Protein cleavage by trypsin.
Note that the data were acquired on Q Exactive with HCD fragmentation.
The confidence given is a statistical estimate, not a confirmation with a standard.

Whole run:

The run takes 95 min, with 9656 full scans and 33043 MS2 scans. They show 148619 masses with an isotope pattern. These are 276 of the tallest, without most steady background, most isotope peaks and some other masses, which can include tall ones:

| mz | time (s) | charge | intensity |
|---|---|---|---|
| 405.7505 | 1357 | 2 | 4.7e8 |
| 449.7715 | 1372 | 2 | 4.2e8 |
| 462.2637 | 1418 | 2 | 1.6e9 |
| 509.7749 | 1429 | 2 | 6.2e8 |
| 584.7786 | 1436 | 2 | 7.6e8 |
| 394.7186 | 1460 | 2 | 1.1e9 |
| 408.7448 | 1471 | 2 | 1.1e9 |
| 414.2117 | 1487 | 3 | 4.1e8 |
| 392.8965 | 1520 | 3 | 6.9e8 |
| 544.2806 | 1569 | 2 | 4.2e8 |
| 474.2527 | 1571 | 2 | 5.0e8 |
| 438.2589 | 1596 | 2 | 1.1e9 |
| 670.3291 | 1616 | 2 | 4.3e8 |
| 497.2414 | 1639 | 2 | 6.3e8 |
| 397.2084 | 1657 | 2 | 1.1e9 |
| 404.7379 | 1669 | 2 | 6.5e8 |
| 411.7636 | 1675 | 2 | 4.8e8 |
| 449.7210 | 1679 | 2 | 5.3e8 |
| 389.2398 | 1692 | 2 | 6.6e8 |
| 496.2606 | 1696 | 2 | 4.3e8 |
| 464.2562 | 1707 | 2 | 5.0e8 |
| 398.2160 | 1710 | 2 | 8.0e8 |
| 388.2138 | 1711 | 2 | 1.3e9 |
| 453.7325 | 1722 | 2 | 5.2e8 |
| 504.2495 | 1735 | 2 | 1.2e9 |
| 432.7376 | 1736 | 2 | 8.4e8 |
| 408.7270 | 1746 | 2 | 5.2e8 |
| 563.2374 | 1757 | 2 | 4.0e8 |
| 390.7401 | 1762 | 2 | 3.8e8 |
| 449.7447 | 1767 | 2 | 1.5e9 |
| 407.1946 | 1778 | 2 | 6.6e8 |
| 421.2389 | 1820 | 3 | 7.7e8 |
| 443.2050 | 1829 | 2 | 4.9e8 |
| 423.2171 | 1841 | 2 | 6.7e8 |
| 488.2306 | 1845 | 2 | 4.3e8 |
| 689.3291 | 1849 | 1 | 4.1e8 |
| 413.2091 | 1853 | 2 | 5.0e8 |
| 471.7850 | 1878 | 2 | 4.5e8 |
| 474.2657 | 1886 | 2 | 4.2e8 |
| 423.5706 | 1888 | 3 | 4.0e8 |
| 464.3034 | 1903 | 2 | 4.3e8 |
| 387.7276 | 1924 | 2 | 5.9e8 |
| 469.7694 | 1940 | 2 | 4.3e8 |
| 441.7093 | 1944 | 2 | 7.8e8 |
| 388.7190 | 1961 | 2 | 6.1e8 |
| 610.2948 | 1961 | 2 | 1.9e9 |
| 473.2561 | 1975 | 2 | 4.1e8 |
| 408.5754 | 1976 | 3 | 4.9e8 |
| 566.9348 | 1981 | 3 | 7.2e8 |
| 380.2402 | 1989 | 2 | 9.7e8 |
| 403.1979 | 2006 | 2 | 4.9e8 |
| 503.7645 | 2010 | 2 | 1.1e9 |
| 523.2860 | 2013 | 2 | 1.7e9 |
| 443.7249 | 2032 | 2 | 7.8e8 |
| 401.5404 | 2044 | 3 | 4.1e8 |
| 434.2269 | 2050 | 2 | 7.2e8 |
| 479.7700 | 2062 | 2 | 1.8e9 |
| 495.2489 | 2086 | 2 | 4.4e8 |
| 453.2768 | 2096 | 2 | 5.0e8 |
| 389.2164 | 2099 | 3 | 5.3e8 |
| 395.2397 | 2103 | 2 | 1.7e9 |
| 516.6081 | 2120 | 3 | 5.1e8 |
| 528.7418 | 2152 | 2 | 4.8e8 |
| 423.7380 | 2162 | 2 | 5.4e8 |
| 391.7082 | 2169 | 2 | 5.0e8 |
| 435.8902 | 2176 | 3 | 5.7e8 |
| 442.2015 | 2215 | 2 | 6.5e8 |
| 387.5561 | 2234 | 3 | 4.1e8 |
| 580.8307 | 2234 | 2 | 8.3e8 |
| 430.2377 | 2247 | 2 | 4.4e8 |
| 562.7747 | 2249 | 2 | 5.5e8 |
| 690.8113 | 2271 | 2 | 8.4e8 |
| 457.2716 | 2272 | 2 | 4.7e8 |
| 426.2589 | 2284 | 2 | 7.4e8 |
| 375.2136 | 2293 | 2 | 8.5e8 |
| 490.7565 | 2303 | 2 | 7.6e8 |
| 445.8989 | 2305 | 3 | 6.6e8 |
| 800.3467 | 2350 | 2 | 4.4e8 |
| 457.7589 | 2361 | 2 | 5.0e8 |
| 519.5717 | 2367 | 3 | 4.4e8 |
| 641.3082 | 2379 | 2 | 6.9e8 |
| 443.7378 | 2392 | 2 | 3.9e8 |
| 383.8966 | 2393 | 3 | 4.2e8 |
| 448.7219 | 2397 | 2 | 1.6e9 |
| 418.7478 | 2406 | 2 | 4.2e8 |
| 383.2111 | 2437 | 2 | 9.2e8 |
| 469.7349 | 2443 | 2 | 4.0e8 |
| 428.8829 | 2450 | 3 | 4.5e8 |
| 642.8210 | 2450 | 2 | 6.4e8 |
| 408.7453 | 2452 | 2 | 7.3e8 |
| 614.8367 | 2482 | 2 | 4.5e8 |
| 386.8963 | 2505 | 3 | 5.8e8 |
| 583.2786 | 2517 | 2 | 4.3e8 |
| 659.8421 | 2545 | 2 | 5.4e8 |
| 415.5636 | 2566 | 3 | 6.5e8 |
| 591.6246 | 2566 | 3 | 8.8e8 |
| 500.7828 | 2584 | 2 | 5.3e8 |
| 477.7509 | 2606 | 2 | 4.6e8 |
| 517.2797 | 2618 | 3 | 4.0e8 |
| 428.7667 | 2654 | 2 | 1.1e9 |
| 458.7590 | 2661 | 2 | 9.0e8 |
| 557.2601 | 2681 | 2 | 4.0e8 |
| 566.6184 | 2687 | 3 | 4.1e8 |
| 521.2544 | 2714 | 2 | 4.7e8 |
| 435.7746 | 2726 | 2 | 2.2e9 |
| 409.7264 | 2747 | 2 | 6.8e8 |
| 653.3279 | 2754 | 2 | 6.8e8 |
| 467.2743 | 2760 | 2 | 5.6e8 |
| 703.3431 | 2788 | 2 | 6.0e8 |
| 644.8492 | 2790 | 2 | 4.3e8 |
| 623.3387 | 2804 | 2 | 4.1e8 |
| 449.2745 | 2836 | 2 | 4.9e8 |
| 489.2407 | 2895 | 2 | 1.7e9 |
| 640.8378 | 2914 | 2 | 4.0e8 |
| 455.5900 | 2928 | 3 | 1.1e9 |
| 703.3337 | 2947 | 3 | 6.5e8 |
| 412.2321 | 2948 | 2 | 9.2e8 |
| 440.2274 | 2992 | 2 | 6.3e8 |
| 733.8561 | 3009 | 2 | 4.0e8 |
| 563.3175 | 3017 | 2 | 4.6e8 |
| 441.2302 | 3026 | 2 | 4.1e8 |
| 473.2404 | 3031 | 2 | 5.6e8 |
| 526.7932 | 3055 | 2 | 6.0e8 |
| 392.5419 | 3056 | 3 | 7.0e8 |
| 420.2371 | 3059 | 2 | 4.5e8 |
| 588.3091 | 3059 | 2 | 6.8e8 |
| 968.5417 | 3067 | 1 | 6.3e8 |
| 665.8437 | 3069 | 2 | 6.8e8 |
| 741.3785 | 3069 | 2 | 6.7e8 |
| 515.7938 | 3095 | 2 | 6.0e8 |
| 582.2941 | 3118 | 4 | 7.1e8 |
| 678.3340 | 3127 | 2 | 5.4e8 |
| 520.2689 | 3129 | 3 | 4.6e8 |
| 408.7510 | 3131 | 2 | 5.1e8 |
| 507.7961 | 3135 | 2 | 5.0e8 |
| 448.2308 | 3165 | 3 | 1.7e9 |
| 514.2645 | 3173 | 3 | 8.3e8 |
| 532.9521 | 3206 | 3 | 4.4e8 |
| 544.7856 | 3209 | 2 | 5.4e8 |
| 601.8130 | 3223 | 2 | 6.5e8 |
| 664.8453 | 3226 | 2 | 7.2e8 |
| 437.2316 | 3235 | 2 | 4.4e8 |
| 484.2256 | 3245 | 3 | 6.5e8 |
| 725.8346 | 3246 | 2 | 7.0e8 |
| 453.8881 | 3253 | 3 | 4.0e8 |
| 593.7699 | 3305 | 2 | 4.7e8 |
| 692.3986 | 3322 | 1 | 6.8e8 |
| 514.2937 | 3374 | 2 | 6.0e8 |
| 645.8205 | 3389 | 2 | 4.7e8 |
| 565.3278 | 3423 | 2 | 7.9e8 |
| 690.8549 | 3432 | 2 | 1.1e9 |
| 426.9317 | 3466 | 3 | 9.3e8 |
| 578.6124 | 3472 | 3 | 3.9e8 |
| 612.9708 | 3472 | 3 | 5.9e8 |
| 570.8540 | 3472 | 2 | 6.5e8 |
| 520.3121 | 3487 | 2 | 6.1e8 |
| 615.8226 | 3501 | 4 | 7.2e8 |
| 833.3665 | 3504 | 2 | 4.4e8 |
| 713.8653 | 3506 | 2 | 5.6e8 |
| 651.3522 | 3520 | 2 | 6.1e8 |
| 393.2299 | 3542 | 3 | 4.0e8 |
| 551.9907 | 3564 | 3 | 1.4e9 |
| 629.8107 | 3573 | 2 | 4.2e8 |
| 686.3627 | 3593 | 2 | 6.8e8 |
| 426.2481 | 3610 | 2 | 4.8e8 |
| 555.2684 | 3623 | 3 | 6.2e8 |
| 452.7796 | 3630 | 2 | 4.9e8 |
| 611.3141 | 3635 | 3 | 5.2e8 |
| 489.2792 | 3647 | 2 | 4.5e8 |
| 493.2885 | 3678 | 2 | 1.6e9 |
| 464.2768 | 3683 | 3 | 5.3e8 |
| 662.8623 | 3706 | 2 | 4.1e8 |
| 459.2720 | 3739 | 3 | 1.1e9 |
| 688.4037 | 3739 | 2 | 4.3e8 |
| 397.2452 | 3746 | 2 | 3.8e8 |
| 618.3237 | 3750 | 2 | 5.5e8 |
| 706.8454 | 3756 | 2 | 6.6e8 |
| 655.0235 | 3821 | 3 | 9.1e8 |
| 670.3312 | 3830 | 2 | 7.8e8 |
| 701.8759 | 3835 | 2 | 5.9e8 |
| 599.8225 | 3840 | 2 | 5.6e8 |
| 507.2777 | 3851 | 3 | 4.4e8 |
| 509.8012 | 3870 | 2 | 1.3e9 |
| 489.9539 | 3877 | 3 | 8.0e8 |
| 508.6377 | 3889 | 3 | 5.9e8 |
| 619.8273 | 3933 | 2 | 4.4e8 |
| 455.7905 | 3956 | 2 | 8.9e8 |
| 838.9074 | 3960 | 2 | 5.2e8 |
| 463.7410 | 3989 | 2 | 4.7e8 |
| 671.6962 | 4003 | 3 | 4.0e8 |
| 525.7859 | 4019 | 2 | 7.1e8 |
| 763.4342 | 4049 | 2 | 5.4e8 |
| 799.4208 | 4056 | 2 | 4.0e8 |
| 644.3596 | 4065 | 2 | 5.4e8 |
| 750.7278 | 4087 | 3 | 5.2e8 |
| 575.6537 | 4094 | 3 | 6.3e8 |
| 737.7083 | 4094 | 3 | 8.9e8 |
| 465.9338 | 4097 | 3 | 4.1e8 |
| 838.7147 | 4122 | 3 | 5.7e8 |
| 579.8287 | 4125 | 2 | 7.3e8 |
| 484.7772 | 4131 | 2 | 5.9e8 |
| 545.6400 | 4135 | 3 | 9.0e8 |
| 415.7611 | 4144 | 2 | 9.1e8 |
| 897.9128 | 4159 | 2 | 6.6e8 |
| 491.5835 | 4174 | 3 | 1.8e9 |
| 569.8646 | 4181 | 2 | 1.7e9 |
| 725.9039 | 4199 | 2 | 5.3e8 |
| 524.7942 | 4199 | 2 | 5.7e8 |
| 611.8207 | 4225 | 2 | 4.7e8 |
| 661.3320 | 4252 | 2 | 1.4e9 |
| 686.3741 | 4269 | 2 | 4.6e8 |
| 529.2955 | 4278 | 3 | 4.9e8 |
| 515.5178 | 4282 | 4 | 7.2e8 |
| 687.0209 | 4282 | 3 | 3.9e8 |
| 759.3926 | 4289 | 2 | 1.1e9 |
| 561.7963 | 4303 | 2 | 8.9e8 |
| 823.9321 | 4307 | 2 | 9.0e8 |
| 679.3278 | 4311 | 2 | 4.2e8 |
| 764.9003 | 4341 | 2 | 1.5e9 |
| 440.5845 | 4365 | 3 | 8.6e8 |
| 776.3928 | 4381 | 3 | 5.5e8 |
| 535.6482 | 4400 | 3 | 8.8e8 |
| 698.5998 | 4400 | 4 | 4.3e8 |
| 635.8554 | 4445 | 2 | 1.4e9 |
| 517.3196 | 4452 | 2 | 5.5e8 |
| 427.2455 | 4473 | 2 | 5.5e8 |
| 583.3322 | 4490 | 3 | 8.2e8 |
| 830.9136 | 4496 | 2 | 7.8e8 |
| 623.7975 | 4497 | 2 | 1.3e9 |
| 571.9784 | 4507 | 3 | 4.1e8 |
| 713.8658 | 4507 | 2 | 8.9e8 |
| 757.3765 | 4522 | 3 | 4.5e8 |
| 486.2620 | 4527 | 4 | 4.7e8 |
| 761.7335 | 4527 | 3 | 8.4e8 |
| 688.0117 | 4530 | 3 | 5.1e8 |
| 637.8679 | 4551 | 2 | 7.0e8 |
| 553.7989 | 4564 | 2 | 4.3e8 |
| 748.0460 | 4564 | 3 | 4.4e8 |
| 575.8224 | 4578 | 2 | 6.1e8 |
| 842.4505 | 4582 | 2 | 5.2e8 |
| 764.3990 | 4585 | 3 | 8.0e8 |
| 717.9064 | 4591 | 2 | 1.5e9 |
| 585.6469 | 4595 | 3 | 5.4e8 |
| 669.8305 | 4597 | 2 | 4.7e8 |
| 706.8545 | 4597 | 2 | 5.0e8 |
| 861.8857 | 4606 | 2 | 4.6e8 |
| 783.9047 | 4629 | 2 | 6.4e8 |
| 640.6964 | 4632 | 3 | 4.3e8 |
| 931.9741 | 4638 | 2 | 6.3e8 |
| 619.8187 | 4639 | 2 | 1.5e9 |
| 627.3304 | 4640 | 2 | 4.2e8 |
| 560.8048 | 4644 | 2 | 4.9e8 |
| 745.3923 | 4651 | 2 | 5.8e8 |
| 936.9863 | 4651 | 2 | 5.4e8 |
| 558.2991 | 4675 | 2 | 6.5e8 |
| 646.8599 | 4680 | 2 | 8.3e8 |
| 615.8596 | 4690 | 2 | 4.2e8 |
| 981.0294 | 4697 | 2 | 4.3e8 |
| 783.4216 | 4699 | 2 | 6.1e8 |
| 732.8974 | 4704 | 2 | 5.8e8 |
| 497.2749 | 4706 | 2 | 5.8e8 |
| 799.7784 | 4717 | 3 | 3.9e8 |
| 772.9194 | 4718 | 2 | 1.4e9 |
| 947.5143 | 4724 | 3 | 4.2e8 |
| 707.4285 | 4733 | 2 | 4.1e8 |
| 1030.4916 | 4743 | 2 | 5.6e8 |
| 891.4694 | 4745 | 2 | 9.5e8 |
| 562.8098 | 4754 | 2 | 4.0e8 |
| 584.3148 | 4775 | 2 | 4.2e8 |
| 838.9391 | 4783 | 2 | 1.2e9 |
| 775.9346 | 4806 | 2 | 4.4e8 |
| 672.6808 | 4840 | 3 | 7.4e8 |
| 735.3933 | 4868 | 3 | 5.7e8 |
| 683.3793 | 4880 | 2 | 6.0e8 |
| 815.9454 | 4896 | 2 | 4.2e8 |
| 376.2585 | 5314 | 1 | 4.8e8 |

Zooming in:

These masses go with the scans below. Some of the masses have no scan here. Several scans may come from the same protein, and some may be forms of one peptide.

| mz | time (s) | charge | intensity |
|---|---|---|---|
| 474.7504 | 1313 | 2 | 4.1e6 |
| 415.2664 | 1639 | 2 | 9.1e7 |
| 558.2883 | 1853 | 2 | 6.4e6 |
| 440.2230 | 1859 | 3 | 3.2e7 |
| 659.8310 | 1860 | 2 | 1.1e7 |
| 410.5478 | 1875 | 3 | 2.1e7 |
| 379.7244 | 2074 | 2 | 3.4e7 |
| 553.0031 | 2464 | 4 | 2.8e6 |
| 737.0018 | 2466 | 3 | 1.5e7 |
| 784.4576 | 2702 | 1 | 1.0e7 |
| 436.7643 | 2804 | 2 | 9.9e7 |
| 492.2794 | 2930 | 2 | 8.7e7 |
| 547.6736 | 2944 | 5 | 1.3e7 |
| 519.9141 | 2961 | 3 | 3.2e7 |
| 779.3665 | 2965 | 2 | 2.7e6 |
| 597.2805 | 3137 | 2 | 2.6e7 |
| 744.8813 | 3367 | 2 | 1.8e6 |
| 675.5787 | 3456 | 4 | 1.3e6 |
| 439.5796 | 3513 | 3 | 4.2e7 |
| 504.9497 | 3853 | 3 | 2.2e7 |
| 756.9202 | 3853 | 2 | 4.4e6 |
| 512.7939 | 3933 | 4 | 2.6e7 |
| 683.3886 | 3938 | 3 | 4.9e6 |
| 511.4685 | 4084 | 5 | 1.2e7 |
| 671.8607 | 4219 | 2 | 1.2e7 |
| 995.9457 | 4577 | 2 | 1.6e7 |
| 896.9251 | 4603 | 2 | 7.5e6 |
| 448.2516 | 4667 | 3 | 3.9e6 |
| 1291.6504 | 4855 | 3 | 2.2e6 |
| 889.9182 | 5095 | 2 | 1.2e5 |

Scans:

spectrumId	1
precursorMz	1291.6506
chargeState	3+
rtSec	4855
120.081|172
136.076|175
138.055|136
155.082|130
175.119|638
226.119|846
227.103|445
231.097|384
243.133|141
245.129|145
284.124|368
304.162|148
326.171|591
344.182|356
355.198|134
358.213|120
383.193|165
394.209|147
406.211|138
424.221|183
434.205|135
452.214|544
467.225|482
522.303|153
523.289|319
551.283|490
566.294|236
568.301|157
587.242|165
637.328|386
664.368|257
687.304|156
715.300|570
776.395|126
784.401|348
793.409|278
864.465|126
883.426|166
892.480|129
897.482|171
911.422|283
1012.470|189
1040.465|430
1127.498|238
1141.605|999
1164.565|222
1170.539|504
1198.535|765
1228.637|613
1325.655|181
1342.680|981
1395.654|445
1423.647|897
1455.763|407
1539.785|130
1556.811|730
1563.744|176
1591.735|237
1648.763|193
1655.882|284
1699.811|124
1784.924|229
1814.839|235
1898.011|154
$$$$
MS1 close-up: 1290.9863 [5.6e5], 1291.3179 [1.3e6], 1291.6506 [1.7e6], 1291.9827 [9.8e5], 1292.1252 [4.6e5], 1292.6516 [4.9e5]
Leading candidate: ADDREQPVESAPQPAGPEVLEVTLNSPFLFAVYER as its M+2 isotope, 99%
Interpreted peaks:
  175.12 y1
  304.16 y2
  467.23 y3
  566.29 y4
  637.33 y5
  784.40 y6
  897.48 y7
  1141.61 y9
  1228.64 y10
  1342.68 y11
  1455.76 y12
  1556.81 y13
  1655.88 y14
  1784.92 y15
  1898.01 y16
  587.24 b5
  715.30 b6
  911.42 b8
  1040.47 b9
  1127.50 b10
  1198.54 b11
  1423.65 b13
  1591.74 b15
  1648.76 b16
  1325.66 y11-17
  1539.79 y13-17
  687.30 a6
  883.43 a8
  1012.47 a9
  1170.54 a11
  1395.65 a13
  1563.74 a15
  155.08 internal-GP
  226.12 internal-QP
  227.10 internal-PE
  243.13 internal-LE
  245.13 internal-PF
  284.12 internal-GPE
  326.17 internal-PVE
  358.21 internal-PFL
  383.19 internal-GPEV
  394.21 internal-APQP
  452.21 internal-PAGPE
  551.28 internal-PAGPEV
  568.30 internal-PEVLE
  120.08 Imm-F
  136.08 Imm-Y

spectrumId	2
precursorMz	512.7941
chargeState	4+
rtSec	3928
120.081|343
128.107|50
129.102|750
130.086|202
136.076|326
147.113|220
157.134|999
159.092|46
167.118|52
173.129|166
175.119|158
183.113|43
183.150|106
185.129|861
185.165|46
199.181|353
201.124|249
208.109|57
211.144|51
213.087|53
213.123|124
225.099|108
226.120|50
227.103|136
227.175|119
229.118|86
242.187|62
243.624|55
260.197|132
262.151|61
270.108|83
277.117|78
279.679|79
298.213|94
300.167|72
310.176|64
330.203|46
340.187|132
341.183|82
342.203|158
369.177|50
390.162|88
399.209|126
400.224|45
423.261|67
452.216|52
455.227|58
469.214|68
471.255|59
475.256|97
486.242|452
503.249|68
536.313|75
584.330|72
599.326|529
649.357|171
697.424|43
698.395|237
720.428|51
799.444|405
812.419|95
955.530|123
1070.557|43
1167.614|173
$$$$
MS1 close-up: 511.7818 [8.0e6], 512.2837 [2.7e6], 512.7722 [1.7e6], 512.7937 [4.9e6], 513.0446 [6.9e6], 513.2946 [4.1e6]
Leading candidate: AILLDIKNPDGVTVISHSR, 99%
Interpreted peaks:
  175.12 y1
  262.15 y2
  399.21 y3
  486.24 y4
  243.62 y4^2
  599.33 y5
  300.17 y5^2
  698.40 y6
  799.44 y7
  400.22 y7^2
  955.53 y9
  1070.56 y10
  1167.61 y11
  185.13 b2
  298.21 b3
  469.21 y4-17
  167.12 b2-18
  157.13 a2
  173.13 internal-VT-28
  183.11 internal-VT-18
  199.18 internal-IL-28
  201.12 internal-VT
  213.09 internal-PD
  225.10 internal-SH
  227.18 internal-IL
  229.12 internal-LD
  242.19 internal-IK
  270.11 internal-PDG
  342.20 internal-LLD
  369.18 internal-PDGV
  455.23 internal-KNPD
  471.26 internal-DIKN

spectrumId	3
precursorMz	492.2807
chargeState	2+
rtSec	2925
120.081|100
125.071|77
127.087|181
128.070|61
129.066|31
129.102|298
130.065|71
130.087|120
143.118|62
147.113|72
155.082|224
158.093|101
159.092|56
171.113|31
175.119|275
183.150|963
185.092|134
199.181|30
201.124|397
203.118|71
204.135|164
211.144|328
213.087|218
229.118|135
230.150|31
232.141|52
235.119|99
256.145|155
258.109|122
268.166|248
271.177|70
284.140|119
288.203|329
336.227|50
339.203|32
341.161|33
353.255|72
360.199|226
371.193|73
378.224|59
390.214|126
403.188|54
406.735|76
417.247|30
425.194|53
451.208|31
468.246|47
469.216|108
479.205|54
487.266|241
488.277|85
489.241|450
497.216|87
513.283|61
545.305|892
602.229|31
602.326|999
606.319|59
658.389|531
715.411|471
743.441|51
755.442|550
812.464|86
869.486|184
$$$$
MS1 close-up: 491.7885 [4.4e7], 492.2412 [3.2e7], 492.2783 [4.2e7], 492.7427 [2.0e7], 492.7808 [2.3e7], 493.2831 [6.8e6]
Leading candidate: VEPLGAELR, 99%
Interpreted peaks:
  175.12 y1
  288.20 y2
  417.25 y3
  545.31 y5
  658.39 y6
  755.44 y7
  378.22 y7^2
  229.12 b2
  158.09 y1-17
  271.18 y2-17
  201.12 a2
  258.11 internal-GAE
  339.20 internal-PLGA
  371.19 internal-LGAE
  468.25 internal-PLGAE
Probably co-isolated: LGPLLEQGR, charge 2, m/z 491.79; its peaks: b2 171.11, y2 232.14, b3 268.17, y3 360.20, y4 489.24, y5 602.33, y6 715.41, y7 812.46, y8 869.49

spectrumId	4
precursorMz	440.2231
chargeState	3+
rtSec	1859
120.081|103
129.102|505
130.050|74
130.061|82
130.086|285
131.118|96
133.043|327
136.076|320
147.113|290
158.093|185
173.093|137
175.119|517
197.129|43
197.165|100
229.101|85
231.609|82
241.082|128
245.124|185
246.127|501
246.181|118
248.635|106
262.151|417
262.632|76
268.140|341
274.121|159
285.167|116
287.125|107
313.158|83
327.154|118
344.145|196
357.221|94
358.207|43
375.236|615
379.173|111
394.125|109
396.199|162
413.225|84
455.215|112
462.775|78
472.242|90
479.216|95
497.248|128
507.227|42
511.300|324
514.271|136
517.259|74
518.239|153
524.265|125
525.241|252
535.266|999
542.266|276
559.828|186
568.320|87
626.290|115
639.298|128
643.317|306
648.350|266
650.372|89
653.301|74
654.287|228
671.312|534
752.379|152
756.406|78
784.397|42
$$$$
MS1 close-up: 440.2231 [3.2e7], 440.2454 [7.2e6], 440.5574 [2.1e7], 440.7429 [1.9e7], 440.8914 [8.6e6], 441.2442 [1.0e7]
Leading candidate: QRQEELC[+57.0215]LSR, 99%
Interpreted peaks:
  175.12 y1
  262.15 y2
  375.24 y3
  535.27 y4
  268.14 y4^2
  648.35 y5
  285.17 b2
  413.23 b3
  542.27 b4
  671.31 b5
  784.40 b6
  158.09 y1-17
  245.12 y2-17
  357.22 y3-18
  358.21 y3-17
  517.26 y4-18
  518.24 y4-17
  396.20 b3-17
  525.24 b4-17
  262.63 b4-18^2
  653.30 b5-18
  654.29 b5-17
  327.15 b5-18^2
  514.27 a4
  643.32 a5
  756.41 a6
  246.13 internal-LC[+57.0215]-28
  274.12 internal-LC[+57.0215]
  133.04 Imm-C(cam)

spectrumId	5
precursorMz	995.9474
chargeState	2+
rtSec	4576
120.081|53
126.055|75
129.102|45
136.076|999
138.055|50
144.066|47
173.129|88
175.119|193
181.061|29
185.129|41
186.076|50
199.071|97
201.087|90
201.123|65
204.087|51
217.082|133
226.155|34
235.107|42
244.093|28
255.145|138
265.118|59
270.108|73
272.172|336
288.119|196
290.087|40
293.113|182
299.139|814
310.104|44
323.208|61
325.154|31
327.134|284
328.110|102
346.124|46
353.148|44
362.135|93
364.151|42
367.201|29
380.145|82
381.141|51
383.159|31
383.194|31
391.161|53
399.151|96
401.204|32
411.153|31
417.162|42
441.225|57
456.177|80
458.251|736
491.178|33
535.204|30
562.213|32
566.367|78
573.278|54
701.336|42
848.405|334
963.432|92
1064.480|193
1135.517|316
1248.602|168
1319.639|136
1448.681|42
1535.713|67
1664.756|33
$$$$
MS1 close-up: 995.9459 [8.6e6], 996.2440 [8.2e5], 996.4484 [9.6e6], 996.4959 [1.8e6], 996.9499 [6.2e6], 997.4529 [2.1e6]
Leading candidate: YYESEALATDFQDWPR, 99%
Interpreted peaks:
  175.12 y1
  272.17 y2
  458.25 y3
  573.28 y4
  701.34 y5
  848.41 y6
  963.43 y7
  1064.48 y8
  1135.52 y9
  1248.60 y10
  1319.64 y11
  1448.68 y12
  1535.71 y13
  1664.76 y14
  327.13 b2
  456.18 b3
  255.15 y2-17
  441.23 y3-17
  299.14 a2
  185.13 internal-AL
  199.07 internal-ES-18
  201.09 internal-EA
  217.08 internal-ES
  244.09 internal-QD
  265.12 internal-YE-28
  270.11 internal-SEA-18
  288.12 internal-SEA
  293.11 internal-YE
  346.12 internal-ESE
  362.14 internal-YES-18
  364.15 internal-TDF
  380.15 internal-YES
  391.16 internal-DFQ
  401.20 internal-SEAL
  417.16 internal-ESEA
  120.08 Imm-F
  136.08 Imm-Y

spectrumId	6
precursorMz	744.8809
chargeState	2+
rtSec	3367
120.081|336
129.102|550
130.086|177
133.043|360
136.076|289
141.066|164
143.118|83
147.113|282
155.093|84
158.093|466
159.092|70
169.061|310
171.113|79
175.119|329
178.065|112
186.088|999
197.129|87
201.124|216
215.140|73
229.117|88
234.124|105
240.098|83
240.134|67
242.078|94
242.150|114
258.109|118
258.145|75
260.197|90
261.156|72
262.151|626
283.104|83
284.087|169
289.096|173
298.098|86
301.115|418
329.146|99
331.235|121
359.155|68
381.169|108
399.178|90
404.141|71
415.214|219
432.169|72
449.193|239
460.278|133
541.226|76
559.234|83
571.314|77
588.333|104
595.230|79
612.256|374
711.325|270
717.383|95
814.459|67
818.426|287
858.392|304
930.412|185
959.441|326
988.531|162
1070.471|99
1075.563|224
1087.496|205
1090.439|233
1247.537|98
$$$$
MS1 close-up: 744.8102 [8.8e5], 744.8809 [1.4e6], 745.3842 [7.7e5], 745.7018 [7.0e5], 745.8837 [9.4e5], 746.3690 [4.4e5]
Leading candidate: NADLSGITEQEALK, 99%
Interpreted peaks:
  147.11 y1
  260.20 y2
  331.24 y3
  460.28 y4
  588.33 y5
  717.38 y6
  818.43 y7
  988.53 y9
  1075.56 y10
  186.09 b2
  301.12 b3
  129.10 y1-18
  130.09 y1-17
  571.31 y5-17
  169.06 b2-17
  283.10 b3-18
  284.09 b3-17
  541.23 b6-17
  158.09 a2
  240.13 internal-LSG-18
  258.15 internal-LSG
  329.15 internal-QEA
  359.16 internal-TEQ

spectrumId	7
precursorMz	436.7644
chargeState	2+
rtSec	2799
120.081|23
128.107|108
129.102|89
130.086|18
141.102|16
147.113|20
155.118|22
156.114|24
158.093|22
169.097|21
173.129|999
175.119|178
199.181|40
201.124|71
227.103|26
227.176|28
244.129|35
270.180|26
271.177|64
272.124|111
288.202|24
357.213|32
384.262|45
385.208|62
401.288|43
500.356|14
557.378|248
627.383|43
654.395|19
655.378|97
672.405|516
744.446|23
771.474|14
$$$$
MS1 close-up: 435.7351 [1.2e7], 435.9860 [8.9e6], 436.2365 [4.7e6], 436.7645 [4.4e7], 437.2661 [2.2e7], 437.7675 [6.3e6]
Leading candidate: TVDGVLIR, 99%
Interpreted peaks:
  175.12 y1
  288.20 y2
  401.29 y3
  500.36 y4
  557.38 y5
  672.41 y6
  771.47 y7
  201.12 b2
  158.09 y1-17
  271.18 y2-17
  384.26 y3-17
  654.40 y6-18
  655.38 y6-17
  173.13 a2
  199.18 internal-LI-28
  227.18 internal-LI
  270.18 internal-GVL
  272.12 internal-VDG
  385.21 internal-DGVL

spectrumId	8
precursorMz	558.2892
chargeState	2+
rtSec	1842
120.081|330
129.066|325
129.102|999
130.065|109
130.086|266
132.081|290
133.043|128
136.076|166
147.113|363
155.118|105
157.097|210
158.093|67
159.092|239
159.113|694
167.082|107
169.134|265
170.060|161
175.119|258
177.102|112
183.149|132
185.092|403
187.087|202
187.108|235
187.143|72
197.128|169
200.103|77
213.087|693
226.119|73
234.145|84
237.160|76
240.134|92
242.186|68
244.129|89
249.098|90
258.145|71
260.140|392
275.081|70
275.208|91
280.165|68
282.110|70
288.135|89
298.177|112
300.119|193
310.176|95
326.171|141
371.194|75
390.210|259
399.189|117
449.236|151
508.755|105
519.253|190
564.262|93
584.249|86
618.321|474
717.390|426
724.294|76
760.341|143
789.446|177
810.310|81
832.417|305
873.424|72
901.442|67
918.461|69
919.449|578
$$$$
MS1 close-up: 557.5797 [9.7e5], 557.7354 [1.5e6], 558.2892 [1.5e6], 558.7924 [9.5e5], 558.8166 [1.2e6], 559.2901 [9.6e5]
Leading candidate: VPSN[+0.9840]VVEGSAR, 99%
Interpreted peaks:
  175.12 y1
  390.21 y4
  519.25 y5
  618.32 y6
  717.39 y7
  832.42 y8
  919.45 y9
  508.76 y10^2
  197.13 b2
  399.19 b4
  158.09 y1-17
  901.44 y9-18
  169.13 a2
  371.19 a4
  282.11 internal-PSN[+0.9840]-18
  300.12 internal-PSN[+0.9840]

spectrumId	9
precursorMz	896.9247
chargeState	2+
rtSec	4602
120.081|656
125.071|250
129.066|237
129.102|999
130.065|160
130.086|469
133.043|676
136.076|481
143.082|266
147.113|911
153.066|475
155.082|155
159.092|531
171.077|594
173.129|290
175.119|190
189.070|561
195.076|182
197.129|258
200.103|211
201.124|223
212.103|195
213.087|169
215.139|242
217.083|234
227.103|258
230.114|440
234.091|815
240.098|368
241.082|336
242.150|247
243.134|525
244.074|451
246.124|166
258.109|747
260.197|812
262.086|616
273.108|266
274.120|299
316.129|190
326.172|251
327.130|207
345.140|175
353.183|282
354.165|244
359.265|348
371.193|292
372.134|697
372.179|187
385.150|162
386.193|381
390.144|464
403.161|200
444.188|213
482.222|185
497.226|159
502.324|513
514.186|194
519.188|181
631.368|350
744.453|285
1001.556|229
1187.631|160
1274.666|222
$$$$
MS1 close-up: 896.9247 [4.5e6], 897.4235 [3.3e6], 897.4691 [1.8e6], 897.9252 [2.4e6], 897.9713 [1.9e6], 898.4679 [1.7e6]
Leading candidate: C[+57.0215]TQESWEQLEE[+14.0157]VLK, 90%
Interpreted peaks:
  147.11 y1
  260.20 y2
  359.27 y3
  502.32 y4
  631.37 y5
  744.45 y6
  1001.56 y8
  1187.63 y9
  1274.67 y10
  262.09 b2
  390.14 b3
  519.19 b4
  129.10 y1-18
  130.09 y1-17
  244.07 b2-18
  372.13 b3-18
  133.04 a1
  234.09 a2
  327.13 internal-QES-18
  345.14 internal-QES
  353.18 internal-EQL-18
  354.17 internal-EE[+14.0157]V-18
  371.19 internal-EQL
  372.18 internal-EE[+14.0157]V
  385.15 internal-ESW-18
  386.19 internal-LEE[+14.0157]
  403.16 internal-ESW
  444.19 internal-WEQ
  159.09 Imm-W

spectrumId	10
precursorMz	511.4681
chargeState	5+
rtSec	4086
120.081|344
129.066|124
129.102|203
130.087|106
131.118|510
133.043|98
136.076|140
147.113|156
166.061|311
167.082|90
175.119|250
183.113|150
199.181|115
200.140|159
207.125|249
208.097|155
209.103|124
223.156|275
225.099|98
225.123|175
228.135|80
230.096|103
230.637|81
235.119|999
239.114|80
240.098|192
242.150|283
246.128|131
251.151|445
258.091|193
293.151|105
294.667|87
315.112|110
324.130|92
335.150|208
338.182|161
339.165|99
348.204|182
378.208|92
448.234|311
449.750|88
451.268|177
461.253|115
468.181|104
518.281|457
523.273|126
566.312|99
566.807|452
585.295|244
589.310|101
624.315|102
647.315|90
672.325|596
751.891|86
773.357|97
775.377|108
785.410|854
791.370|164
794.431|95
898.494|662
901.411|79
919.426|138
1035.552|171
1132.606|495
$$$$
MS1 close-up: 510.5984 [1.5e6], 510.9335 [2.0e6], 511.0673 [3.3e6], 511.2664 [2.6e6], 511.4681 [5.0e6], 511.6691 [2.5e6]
Leading candidate: LQQVLHADSGPC[+57.0215]LPHLLSHLC[+57.0215]R as its M+2 isotope, 99%
Interpreted peaks:
  175.12 y1
  335.15 y2
  448.23 y3
  585.30 y4
  293.15 y4^2
  672.33 y5
  785.41 y6
  898.49 y7
  449.75 y7^2
  1035.55 y8
  518.28 y8^2
  1132.61 y9
  566.81 y9^2
  378.21 y9^3
  751.89 y12^2
  242.15 b2
  225.12 b2-17
  451.27 b4-18
  200.14 internal-QV-28
  207.13 internal-PH-28
  209.10 internal-HA
  223.16 internal-LH-28
  225.10 internal-SH
  228.14 internal-QV
  230.10 internal-PC[+57.0215]-28
  235.12 internal-PH
  251.15 internal-LH
  258.09 internal-PC[+57.0215]
  315.11 internal-GPC[+57.0215]
  324.13 internal-HAD
  338.18 internal-LSH
  348.20 internal-LPH
  133.04 Imm-C(cam)

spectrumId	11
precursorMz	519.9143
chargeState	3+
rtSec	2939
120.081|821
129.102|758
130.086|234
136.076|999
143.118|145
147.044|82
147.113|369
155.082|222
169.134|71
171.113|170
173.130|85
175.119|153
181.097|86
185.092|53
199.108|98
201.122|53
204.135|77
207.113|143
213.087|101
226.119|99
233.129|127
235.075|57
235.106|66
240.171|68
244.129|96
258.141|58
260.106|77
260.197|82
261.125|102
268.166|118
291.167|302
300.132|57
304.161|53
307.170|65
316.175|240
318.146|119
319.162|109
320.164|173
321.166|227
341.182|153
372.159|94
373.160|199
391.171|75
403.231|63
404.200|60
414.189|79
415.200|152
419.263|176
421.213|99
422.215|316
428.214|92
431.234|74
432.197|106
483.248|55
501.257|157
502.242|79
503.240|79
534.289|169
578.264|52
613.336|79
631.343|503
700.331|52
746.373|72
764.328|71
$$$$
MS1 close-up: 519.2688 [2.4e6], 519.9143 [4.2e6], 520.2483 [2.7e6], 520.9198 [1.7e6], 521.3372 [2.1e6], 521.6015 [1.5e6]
Leading candidate: YPGIM[+15.9949]SFDPDKSGK, 99%
Interpreted peaks:
  147.11 y1
  204.14 y2
  291.17 y3
  419.26 y4
  534.29 y5
  631.34 y6
  316.18 y6^2
  746.37 y7
  261.13 b2
  318.15 b3
  431.23 b4
  578.26 b5
  129.10 y1-18
  130.09 y1-17
  613.34 y6-18
  307.17 y6-18^2
  300.13 b3-18
  233.13 a2
  143.12 internal-GI-28
  155.08 internal-PG
  171.11 internal-GI
  185.09 internal-DP-28
  207.11 internal-SF-28
  213.09 internal-DP
  235.08 internal-M[+15.9949]S
  235.11 internal-SF
  244.13 internal-DK
  268.17 internal-PGI
  341.18 internal-PDK
  415.20 internal-PGIM[+15.9949]
  428.21 internal-PDKS
  120.08 Imm-F
  136.08 Imm-Y

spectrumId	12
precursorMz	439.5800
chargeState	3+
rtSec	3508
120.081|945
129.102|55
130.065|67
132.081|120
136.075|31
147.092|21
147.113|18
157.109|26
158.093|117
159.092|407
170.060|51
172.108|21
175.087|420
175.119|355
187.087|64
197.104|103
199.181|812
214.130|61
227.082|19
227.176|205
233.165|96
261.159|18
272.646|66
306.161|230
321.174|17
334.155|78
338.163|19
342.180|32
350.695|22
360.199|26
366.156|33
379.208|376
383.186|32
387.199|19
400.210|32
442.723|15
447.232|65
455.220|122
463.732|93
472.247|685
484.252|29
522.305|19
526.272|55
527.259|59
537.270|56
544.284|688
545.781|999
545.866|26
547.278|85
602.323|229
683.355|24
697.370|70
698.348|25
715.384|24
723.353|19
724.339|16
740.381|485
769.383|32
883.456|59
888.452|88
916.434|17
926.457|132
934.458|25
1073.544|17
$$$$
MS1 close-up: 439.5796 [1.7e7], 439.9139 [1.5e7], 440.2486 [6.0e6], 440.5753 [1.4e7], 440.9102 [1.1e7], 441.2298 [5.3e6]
Leading candidate: LLFWGRPSGGAR, 99%
Interpreted peaks:
  175.12 y1
  360.20 y4
  447.23 y5
  544.28 y6
  272.65 y6^2
  350.70 y7^2
  379.21 y8^2
  472.25 y9^2
  545.78 y10^2
  602.32 y11^2
  227.18 b2
  157.11 y1-18
  158.09 y1-17
  526.27 y6-18
  527.26 y6-17
  683.36 y7-17
  342.18 y7-17^2
  740.38 y8-17
  926.46 y9-17
  463.73 y9-17^2
  537.27 y10-17^2
  199.18 a2
  214.13 internal-GR
  233.17 internal-LF-28
  261.16 internal-LF
  306.16 internal-FW-28
  334.16 internal-FW
  400.21 internal-WGR
  547.28 internal-FWGR
  120.08 Imm-F
  159.09 Imm-W

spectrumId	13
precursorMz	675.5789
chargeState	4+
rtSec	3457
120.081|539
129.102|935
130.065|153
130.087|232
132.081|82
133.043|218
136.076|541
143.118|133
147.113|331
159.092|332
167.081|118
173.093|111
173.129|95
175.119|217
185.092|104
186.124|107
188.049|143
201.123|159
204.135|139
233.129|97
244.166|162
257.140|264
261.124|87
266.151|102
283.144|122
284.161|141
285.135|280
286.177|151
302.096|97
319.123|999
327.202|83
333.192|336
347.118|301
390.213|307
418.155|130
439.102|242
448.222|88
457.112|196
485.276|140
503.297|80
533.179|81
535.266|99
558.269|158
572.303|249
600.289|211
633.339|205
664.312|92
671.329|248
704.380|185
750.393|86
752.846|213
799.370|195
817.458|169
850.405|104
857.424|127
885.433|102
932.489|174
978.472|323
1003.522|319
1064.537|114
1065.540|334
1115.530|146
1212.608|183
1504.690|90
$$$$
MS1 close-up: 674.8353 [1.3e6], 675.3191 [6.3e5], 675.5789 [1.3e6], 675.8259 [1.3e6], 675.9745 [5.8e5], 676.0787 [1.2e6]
Leading candidate: LEHGYAQPSVLPYEHGASVELSC[+57.0215]R, 90%
Interpreted peaks:
  175.12 y1
  535.27 y4
  664.31 y5
  850.41 y7
  978.47 y9
  1115.53 y10
  558.27 y10^2
  1504.69 y13
  752.85 y13^2
  799.37 b7
  671.33 precursor-17^4
  133.04 Imm-C(cam)
  136.08 Imm-Y

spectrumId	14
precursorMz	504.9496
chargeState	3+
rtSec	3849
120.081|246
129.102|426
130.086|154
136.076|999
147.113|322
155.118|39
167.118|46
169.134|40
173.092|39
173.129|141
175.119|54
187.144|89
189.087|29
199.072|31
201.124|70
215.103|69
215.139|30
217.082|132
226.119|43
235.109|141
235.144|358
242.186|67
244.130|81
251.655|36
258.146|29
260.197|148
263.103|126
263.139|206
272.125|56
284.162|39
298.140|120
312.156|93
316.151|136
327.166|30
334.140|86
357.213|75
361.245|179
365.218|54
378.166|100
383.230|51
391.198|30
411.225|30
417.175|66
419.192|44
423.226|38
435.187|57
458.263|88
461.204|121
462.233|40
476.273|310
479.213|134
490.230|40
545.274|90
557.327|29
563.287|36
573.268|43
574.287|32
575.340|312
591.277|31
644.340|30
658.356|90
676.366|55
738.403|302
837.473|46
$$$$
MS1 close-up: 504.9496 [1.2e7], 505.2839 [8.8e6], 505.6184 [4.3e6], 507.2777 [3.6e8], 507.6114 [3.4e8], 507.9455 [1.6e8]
Leading candidate: IKDFATVYVDTIK, 99%
Interpreted peaks:
  147.11 y1
  260.20 y2
  361.25 y3
  476.27 y4
  575.34 y5
  738.40 y6
  837.47 y7
  242.19 b2
  357.21 b3
  676.37 b6
  129.10 y1-18
  130.09 y1-17
  458.26 y4-18
  557.33 y5-18
  244.13 b4-17^2
  658.36 b6-18
  173.09 internal-AT
  173.13 internal-TV-28
  187.14 internal-TI-28
  189.09 internal-DT-28
  199.07 internal-DT-18
  201.12 internal-TV
  215.10 internal-VD
  215.14 internal-TI
  217.08 internal-DT
  235.11 internal-DF-28
  235.14 internal-VY-28
  263.10 internal-DF
  263.14 internal-VY
  298.14 internal-VDT-18
  316.15 internal-VDT
  334.14 internal-DFA
  378.17 internal-YVD
  391.20 internal-KDF
  435.19 internal-DFAT
  462.23 internal-KDFA
  479.21 internal-YVDT
  120.08 Imm-F
  136.08 Imm-Y

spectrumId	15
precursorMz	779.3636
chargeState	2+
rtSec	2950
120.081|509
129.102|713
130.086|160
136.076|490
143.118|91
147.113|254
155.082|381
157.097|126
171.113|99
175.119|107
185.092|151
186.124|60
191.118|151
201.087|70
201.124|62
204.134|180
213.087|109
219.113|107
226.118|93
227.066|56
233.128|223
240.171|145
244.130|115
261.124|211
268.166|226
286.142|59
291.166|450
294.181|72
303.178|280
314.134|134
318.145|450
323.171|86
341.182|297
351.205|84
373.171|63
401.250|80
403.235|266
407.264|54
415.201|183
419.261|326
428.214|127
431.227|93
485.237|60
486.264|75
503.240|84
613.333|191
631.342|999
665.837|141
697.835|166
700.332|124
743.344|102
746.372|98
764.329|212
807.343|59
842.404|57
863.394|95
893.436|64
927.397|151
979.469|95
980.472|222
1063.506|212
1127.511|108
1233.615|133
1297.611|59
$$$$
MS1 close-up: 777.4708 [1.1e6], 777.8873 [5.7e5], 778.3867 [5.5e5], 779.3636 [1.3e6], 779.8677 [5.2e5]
Same neutral mass as scan 11, in a different charge state and at about the same time. Recurring here: that scan's b3, b4, y1, y2, y3, y4, y6 and y7.
Leading candidate: YPGIM[+15.9949]SFDPDKSGK, 90%
Interpreted peaks:
  147.11 y1
  204.13 y2
  291.17 y3
  419.26 y4
  631.34 y6
  746.37 y7
  893.44 y8
  980.47 y9
  1127.51 y10
  1297.61 y12
  697.84 y13^2
  261.12 b2
  318.15 b3
  431.23 b4
  927.40 b8
  129.10 y1-18
  130.09 y1-17
  186.12 y2-18
  401.25 y4-18
  613.33 y6-18
  1063.51 y10-64
  1233.62 y12-64
  665.84 y13-64^2
  863.39 b8-64
  233.13 a2
  403.24 a4
  143.12 internal-GI-28
  155.08 internal-PG
  171.11 internal-GI
  185.09 internal-DP-28
  213.09 internal-DP
  244.13 internal-DK
  268.17 internal-PGI
  341.18 internal-PDK
  415.20 internal-PGIM[+15.9949]
  428.21 internal-PDKS
  485.24 internal-PDKSG
  120.08 Imm-F
  136.08 Imm-Y

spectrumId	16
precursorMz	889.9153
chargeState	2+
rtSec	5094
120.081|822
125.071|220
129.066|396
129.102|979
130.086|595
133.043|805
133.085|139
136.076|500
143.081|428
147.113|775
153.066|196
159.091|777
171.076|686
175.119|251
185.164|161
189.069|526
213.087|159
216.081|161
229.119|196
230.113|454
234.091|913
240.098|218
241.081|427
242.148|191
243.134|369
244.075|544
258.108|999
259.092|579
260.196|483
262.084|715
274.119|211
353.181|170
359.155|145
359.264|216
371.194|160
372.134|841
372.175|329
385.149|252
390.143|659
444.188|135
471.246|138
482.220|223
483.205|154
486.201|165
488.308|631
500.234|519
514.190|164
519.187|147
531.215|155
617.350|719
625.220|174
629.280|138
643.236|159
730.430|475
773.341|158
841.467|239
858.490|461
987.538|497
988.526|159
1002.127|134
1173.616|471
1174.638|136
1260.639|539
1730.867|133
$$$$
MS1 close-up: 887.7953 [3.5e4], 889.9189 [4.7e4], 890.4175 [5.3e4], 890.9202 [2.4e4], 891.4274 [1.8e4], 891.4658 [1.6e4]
Relative to scan 9, this peptide measures about 14.02 Da lighter. Shared peaks include scan 9's b2, b3, b4, y1, y2 and y3. Shifted by that mass: scan 9's y4 to 488.31, y5 to 617.35, y6 to 730.43, y8 to 987.54, y9 to 1173.62.
Leading candidate: C[+57.0215]TQESWEQLEEVLK, 99%
Interpreted peaks:
  147.11 y1
  260.20 y2
  359.26 y3
  488.31 y4
  617.35 y5
  730.43 y6
  858.49 y7
  987.54 y8
  1173.62 y9
  1260.64 y10
  262.08 b2
  390.14 b3
  519.19 b4
  129.10 y1-18
  130.09 y1-17
  841.47 y7-17
  244.08 b2-18
  372.13 b3-18
  133.04 a1
  234.09 a2
  229.12 internal-EV
  230.11 internal-TQ
  240.10 internal-QE-18
  241.08 internal-EE-18
  242.15 internal-QL
  243.13 internal-LE
  258.11 internal-QE
  259.09 internal-EE
  274.12 internal-SW
  353.18 internal-EQL-18
  359.16 internal-TQE
  371.19 internal-EQL
  372.18 internal-LEE
  444.19 internal-WEQ
  471.25 internal-LEEV
  500.23 internal-EQLE
  531.22 internal-QESW
  159.09 Imm-W

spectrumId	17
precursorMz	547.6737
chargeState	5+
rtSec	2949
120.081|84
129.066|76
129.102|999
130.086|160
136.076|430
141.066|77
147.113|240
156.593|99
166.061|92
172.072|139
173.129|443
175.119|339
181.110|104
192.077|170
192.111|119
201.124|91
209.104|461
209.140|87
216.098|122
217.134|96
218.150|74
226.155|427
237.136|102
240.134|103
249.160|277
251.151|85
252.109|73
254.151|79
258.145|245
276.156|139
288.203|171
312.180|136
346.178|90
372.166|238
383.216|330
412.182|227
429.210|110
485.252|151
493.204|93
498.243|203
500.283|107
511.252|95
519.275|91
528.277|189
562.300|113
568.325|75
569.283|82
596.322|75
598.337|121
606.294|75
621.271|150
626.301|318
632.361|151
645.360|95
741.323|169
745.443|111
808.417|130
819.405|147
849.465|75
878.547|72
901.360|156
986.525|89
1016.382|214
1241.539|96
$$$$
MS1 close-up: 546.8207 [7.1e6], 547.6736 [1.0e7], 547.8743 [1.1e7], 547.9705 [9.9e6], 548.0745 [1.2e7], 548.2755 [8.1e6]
Leading candidate: KEGNVPFTLHVATVPKN[+0.9840]C[+57.0215]DGADAHR, 90%
Interpreted peaks:
  175.12 y1
  312.18 y2
  156.59 y2^2
  383.22 y3
  192.11 y3^2
  498.24 y4
  569.28 y5
  626.30 y6
  741.32 y7
  901.36 y8
  1016.38 y9
  1241.54 y11
  621.27 y11^2
  258.15 b2
  429.21 b4
  528.28 b5
  986.53 b9
  562.30 b10^2
  240.13 b2-18
  412.18 b4-17
  511.25 b5-17
  485.25 b9-17^2
  500.28 a5
  346.18 internal-PFT
  596.32 internal-PFTLH
  120.08 Imm-F

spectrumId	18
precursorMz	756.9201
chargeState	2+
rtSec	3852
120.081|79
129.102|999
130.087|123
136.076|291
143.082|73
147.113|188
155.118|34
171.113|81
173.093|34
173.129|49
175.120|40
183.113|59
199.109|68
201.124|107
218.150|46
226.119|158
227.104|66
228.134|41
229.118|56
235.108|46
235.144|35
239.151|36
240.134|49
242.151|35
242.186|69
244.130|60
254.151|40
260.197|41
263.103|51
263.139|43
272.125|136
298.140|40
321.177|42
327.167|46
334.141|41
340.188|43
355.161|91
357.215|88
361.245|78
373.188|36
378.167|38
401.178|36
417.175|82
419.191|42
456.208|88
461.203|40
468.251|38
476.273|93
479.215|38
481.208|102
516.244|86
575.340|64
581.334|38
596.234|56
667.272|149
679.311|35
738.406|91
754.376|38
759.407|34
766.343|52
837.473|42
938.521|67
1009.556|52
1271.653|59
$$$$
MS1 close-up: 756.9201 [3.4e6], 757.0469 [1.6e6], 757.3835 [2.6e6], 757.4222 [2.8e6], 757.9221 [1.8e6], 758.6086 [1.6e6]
Same neutral mass as scan 14, in a different charge state and at about the same time. The peaks in common include that scan's b3, y1, y2, y3, y4, y5, y6 and y7.
Leading candidate: IKDFATVYVDTIK, 99%
Interpreted peaks:
  147.11 y1
  260.20 y2
  361.25 y3
  476.27 y4
  575.34 y5
  738.41 y6
  837.47 y7
  938.52 y8
  1009.56 y9
  1271.65 y11
  242.19 b2
  357.22 b3
  129.10 y1-18
  130.09 y1-17
  340.19 b3-17
  334.14 internal-DFA
  378.17 internal-YVD
  479.22 internal-YVDT
  120.08 Imm-F
  136.08 Imm-Y
Probably co-isolated: QKLLDLQVEYGNTVADC[+57.0215]SSK, charge 3, m/z 756.71; its peaks: y3 321.18, y4 481.21, y5 596.23, y6 667.27, y7 766.34

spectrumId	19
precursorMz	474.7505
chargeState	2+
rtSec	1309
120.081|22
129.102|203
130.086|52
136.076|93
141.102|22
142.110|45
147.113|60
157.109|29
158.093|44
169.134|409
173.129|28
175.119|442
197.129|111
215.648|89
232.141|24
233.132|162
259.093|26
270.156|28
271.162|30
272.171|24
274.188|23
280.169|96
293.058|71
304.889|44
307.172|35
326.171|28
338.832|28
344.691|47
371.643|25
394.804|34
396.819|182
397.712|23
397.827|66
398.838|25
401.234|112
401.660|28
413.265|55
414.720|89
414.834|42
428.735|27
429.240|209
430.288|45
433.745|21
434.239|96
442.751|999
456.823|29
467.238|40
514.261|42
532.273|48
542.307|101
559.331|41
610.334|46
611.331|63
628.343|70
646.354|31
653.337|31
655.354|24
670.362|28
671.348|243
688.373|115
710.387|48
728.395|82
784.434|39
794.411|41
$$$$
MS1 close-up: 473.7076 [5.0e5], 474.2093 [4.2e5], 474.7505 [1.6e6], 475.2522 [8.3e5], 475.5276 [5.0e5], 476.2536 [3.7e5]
Leading candidate: M[+15.9949]LEDLRR, 70%; EM[+15.9949]LERVR, 15%; something unlisted, 15%
The evidence is split between these peptides.
Interpreted peaks, taking the likeliest candidate:
  175.12 y1
  559.33 y4
  280.17 y4^2
  688.37 y5
  344.69 y5^2
  401.23 y6^2
  157.11 y1-18
  158.09 y1-17
  542.31 y4-17
  271.16 y4-18^2
  670.36 y5-18
  671.35 y5-17
  784.43 y6-17
  197.13 b2-64
  326.17 b3-64
  710.39 b6-64
  233.13 a2
  442.75 precursor-64^2
  514.26 internal-EDLR

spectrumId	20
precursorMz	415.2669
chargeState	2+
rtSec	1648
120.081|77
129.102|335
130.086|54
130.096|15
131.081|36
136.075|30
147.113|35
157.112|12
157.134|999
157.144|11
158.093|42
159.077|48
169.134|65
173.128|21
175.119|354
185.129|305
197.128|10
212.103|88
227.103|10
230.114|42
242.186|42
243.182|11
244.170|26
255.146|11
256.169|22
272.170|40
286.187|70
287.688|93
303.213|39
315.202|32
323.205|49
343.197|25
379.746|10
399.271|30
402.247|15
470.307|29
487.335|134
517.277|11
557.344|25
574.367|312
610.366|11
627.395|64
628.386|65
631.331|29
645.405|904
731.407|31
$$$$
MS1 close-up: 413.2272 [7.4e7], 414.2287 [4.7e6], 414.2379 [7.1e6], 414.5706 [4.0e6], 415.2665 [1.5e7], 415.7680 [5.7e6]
Leading candidate: AIASALKR, 99%
Interpreted peaks:
  175.12 y1
  303.21 y2
  487.34 y4
  244.17 y4^2
  574.37 y5
  287.69 y5^2
  645.41 y6
  323.21 y6^2
  379.75 y7^2
  185.13 b2
  256.17 b3
  343.20 b4
  158.09 y1-17
  286.19 y2-17
  399.27 y3-17
  470.31 y4-17
  557.34 y5-17
  627.40 y6-18
  628.39 y6-17
  157.13 a2
  315.20 a4
  131.08 internal-AS-28
  159.08 internal-AS
  212.10 internal-ASA-18
  230.11 internal-ASA
  242.19 internal-LK

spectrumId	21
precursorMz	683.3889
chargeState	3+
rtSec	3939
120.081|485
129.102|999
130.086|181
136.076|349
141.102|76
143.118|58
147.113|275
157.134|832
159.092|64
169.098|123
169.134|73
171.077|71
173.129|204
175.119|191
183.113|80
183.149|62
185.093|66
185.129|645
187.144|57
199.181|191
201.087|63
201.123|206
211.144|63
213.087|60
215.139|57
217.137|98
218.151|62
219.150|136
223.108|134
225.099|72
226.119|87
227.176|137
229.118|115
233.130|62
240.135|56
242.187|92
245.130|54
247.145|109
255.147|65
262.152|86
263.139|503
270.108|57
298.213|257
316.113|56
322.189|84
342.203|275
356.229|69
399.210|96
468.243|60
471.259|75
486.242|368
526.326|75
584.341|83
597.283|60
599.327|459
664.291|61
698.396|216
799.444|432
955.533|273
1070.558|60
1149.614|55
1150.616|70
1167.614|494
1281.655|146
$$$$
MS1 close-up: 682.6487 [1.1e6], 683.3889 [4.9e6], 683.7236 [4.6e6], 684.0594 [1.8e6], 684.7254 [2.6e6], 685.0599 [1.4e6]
Same neutral mass as scan 2, in a different charge state and at about the same time. Shared peaks include scan 2's y3, y4, y5, y6, y7, y9, y10 and y11.
Leading candidate: AILLDIKNPDGVTVISHSR, 99%
Interpreted peaks:
  175.12 y1
  262.15 y2
  399.21 y3
  486.24 y4
  599.33 y5
  698.40 y6
  799.44 y7
  955.53 y9
  1070.56 y10
  1167.61 y11
  1281.66 y12
  185.13 b2
  298.21 b3
  526.33 b5
  157.13 a2
  173.13 internal-VT-28
  183.11 internal-VT-18
  185.09 internal-PD-28
  199.18 internal-IL-28
  201.12 internal-VT
  213.09 internal-PD
  225.10 internal-SH
  227.18 internal-IL
  229.12 internal-LD
  242.19 internal-IK
  270.11 internal-PDG
  342.20 internal-LLD
  356.23 internal-IKN
  471.26 internal-DIKN

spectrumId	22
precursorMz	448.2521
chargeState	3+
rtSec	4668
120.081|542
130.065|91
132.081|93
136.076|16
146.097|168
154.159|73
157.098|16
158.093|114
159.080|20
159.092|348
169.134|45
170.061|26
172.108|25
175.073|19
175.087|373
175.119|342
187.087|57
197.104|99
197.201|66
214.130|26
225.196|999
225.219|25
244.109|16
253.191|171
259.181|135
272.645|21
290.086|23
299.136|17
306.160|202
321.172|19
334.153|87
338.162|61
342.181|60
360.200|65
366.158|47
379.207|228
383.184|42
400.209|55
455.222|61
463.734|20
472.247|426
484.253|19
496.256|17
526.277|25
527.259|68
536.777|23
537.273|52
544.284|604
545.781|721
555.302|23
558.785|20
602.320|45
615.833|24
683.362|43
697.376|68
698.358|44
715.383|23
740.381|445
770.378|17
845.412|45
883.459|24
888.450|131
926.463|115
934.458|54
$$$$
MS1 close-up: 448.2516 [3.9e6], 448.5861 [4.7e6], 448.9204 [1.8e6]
Relative to scan 12, the neutral mass is about 26.02 Da heavier. Shared peaks include that scan's y1, y4, y6, y6^2, y8^2, y9^2, y10^2 and y11^2. Shifted by that mass: that scan's b2 to 253.19.
Leading candidate: [+26.0157]-LLFWGRPSGGAR, 85%; something unlisted, 15%
Interpreted peaks:
  175.12 y1
  360.20 y4
  544.28 y6
  272.65 y6^2
  379.21 y8^2
  472.25 y9^2
  545.78 y10^2
  602.32 y11^2
  253.19 b2
  158.09 y1-17
  526.28 y6-18
  527.26 y6-17
  683.36 y7-17
  342.18 y7-17^2
  740.38 y8-17
  926.46 y9-17
  463.73 y9-17^2
  536.78 y10-18^2
  537.27 y10-17^2
  225.20 a2
  214.13 internal-GR
  244.11 internal-WG
  299.14 internal-PSGG
  306.16 internal-FW-28
  334.15 internal-FW
  400.21 internal-WGR
  120.08 Imm-F
  159.09 Imm-W

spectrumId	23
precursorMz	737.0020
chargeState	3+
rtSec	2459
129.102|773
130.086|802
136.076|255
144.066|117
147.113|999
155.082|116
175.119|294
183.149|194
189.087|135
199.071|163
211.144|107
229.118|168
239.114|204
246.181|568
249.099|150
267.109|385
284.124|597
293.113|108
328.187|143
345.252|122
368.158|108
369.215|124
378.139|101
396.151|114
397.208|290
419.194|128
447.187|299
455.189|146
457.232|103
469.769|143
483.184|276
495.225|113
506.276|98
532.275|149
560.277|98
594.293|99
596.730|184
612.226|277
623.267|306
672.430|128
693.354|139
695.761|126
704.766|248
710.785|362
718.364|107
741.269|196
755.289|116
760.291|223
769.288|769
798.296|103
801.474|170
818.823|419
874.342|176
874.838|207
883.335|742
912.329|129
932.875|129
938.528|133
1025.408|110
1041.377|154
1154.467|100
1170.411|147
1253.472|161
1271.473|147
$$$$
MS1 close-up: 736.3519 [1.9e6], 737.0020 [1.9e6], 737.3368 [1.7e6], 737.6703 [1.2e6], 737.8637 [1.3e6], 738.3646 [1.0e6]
Leading candidate: DTEHEEGNEETHEVEVVVK, 99%
Interpreted peaks:
  147.11 y1
  246.18 y2
  345.25 y3
  672.43 y6
  801.47 y7
  938.53 y8
  469.77 y8^2
  483.18 b4
  612.23 b5
  741.27 b6
  798.30 b7
  912.33 b8
  1041.38 b9
  1170.41 b10
  1271.47 b11
  704.77 b12^2
  769.29 b13^2
  818.82 b14^2
  932.88 b16^2
  129.10 y1-18
  130.09 y1-17
  199.07 b2-18
  695.76 b12-18^2
  874.34 b15-18^2
  874.84 b15-17^2
  189.09 a2
  455.19 a4
  229.12 internal-EV
  239.11 internal-TH
  249.10 internal-EH-18
  267.11 internal-EH
  328.19 internal-VEV
  368.16 internal-TEH
  378.14 internal-EHE-18
  396.15 internal-EHE
  457.23 internal-EVEV

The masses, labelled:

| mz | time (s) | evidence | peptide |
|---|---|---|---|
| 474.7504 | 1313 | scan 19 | M[+15.9949]LEDLRR (uncertain) |
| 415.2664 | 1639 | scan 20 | AIASALKR |
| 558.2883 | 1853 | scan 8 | VPSN[+0.9840]VVEGSAR |
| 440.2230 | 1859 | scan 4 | QRQEELC[+57.0215]LSR |
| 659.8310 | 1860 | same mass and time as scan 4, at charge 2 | QRQEELC[+57.0215]LSR |
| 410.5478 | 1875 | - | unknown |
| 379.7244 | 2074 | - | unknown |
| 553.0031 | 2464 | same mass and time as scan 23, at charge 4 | DTEHEEGNEETHEVEVVVK |
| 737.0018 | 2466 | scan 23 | DTEHEEGNEETHEVEVVVK |
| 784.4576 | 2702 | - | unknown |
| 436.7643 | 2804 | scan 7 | TVDGVLIR |
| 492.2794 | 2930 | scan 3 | VEPLGAELR |
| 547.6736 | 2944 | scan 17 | KEGNVPFTLHVATVPKN[+0.9840]C[+57.0215]DGADAHR |
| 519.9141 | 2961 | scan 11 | YPGIM[+15.9949]SFDPDKSGK |
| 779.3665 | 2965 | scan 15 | YPGIM[+15.9949]SFDPDKSGK |
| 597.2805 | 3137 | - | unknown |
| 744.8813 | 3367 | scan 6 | NADLSGITEQEALK |
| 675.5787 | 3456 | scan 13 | LEHGYAQPSVLPYEHGASVELSC[+57.0215]R |
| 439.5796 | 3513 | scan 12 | LLFWGRPSGGAR |
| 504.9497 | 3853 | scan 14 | IKDFATVYVDTIK |
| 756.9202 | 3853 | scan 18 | IKDFATVYVDTIK |
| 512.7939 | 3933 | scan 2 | AILLDIKNPDGVTVISHSR |
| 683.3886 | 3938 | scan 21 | AILLDIKNPDGVTVISHSR |
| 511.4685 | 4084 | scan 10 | LQQVLHADSGPC[+57.0215]LPHLLSHLC[+57.0215]R as its M+2 isotope |
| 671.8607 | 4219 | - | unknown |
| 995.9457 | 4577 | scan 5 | YYESEALATDFQDWPR |
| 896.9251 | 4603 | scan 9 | C[+57.0215]TQESWEQLEE[+14.0157]VLK |
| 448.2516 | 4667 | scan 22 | [+26.0157]-LLFWGRPSGGAR |
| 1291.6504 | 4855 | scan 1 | ADDREQPVESAPQPAGPEVLEVTLNSPFLFAVYER as its M+2 isotope |
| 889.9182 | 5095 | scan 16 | C[+57.0215]TQESWEQLEEVLK |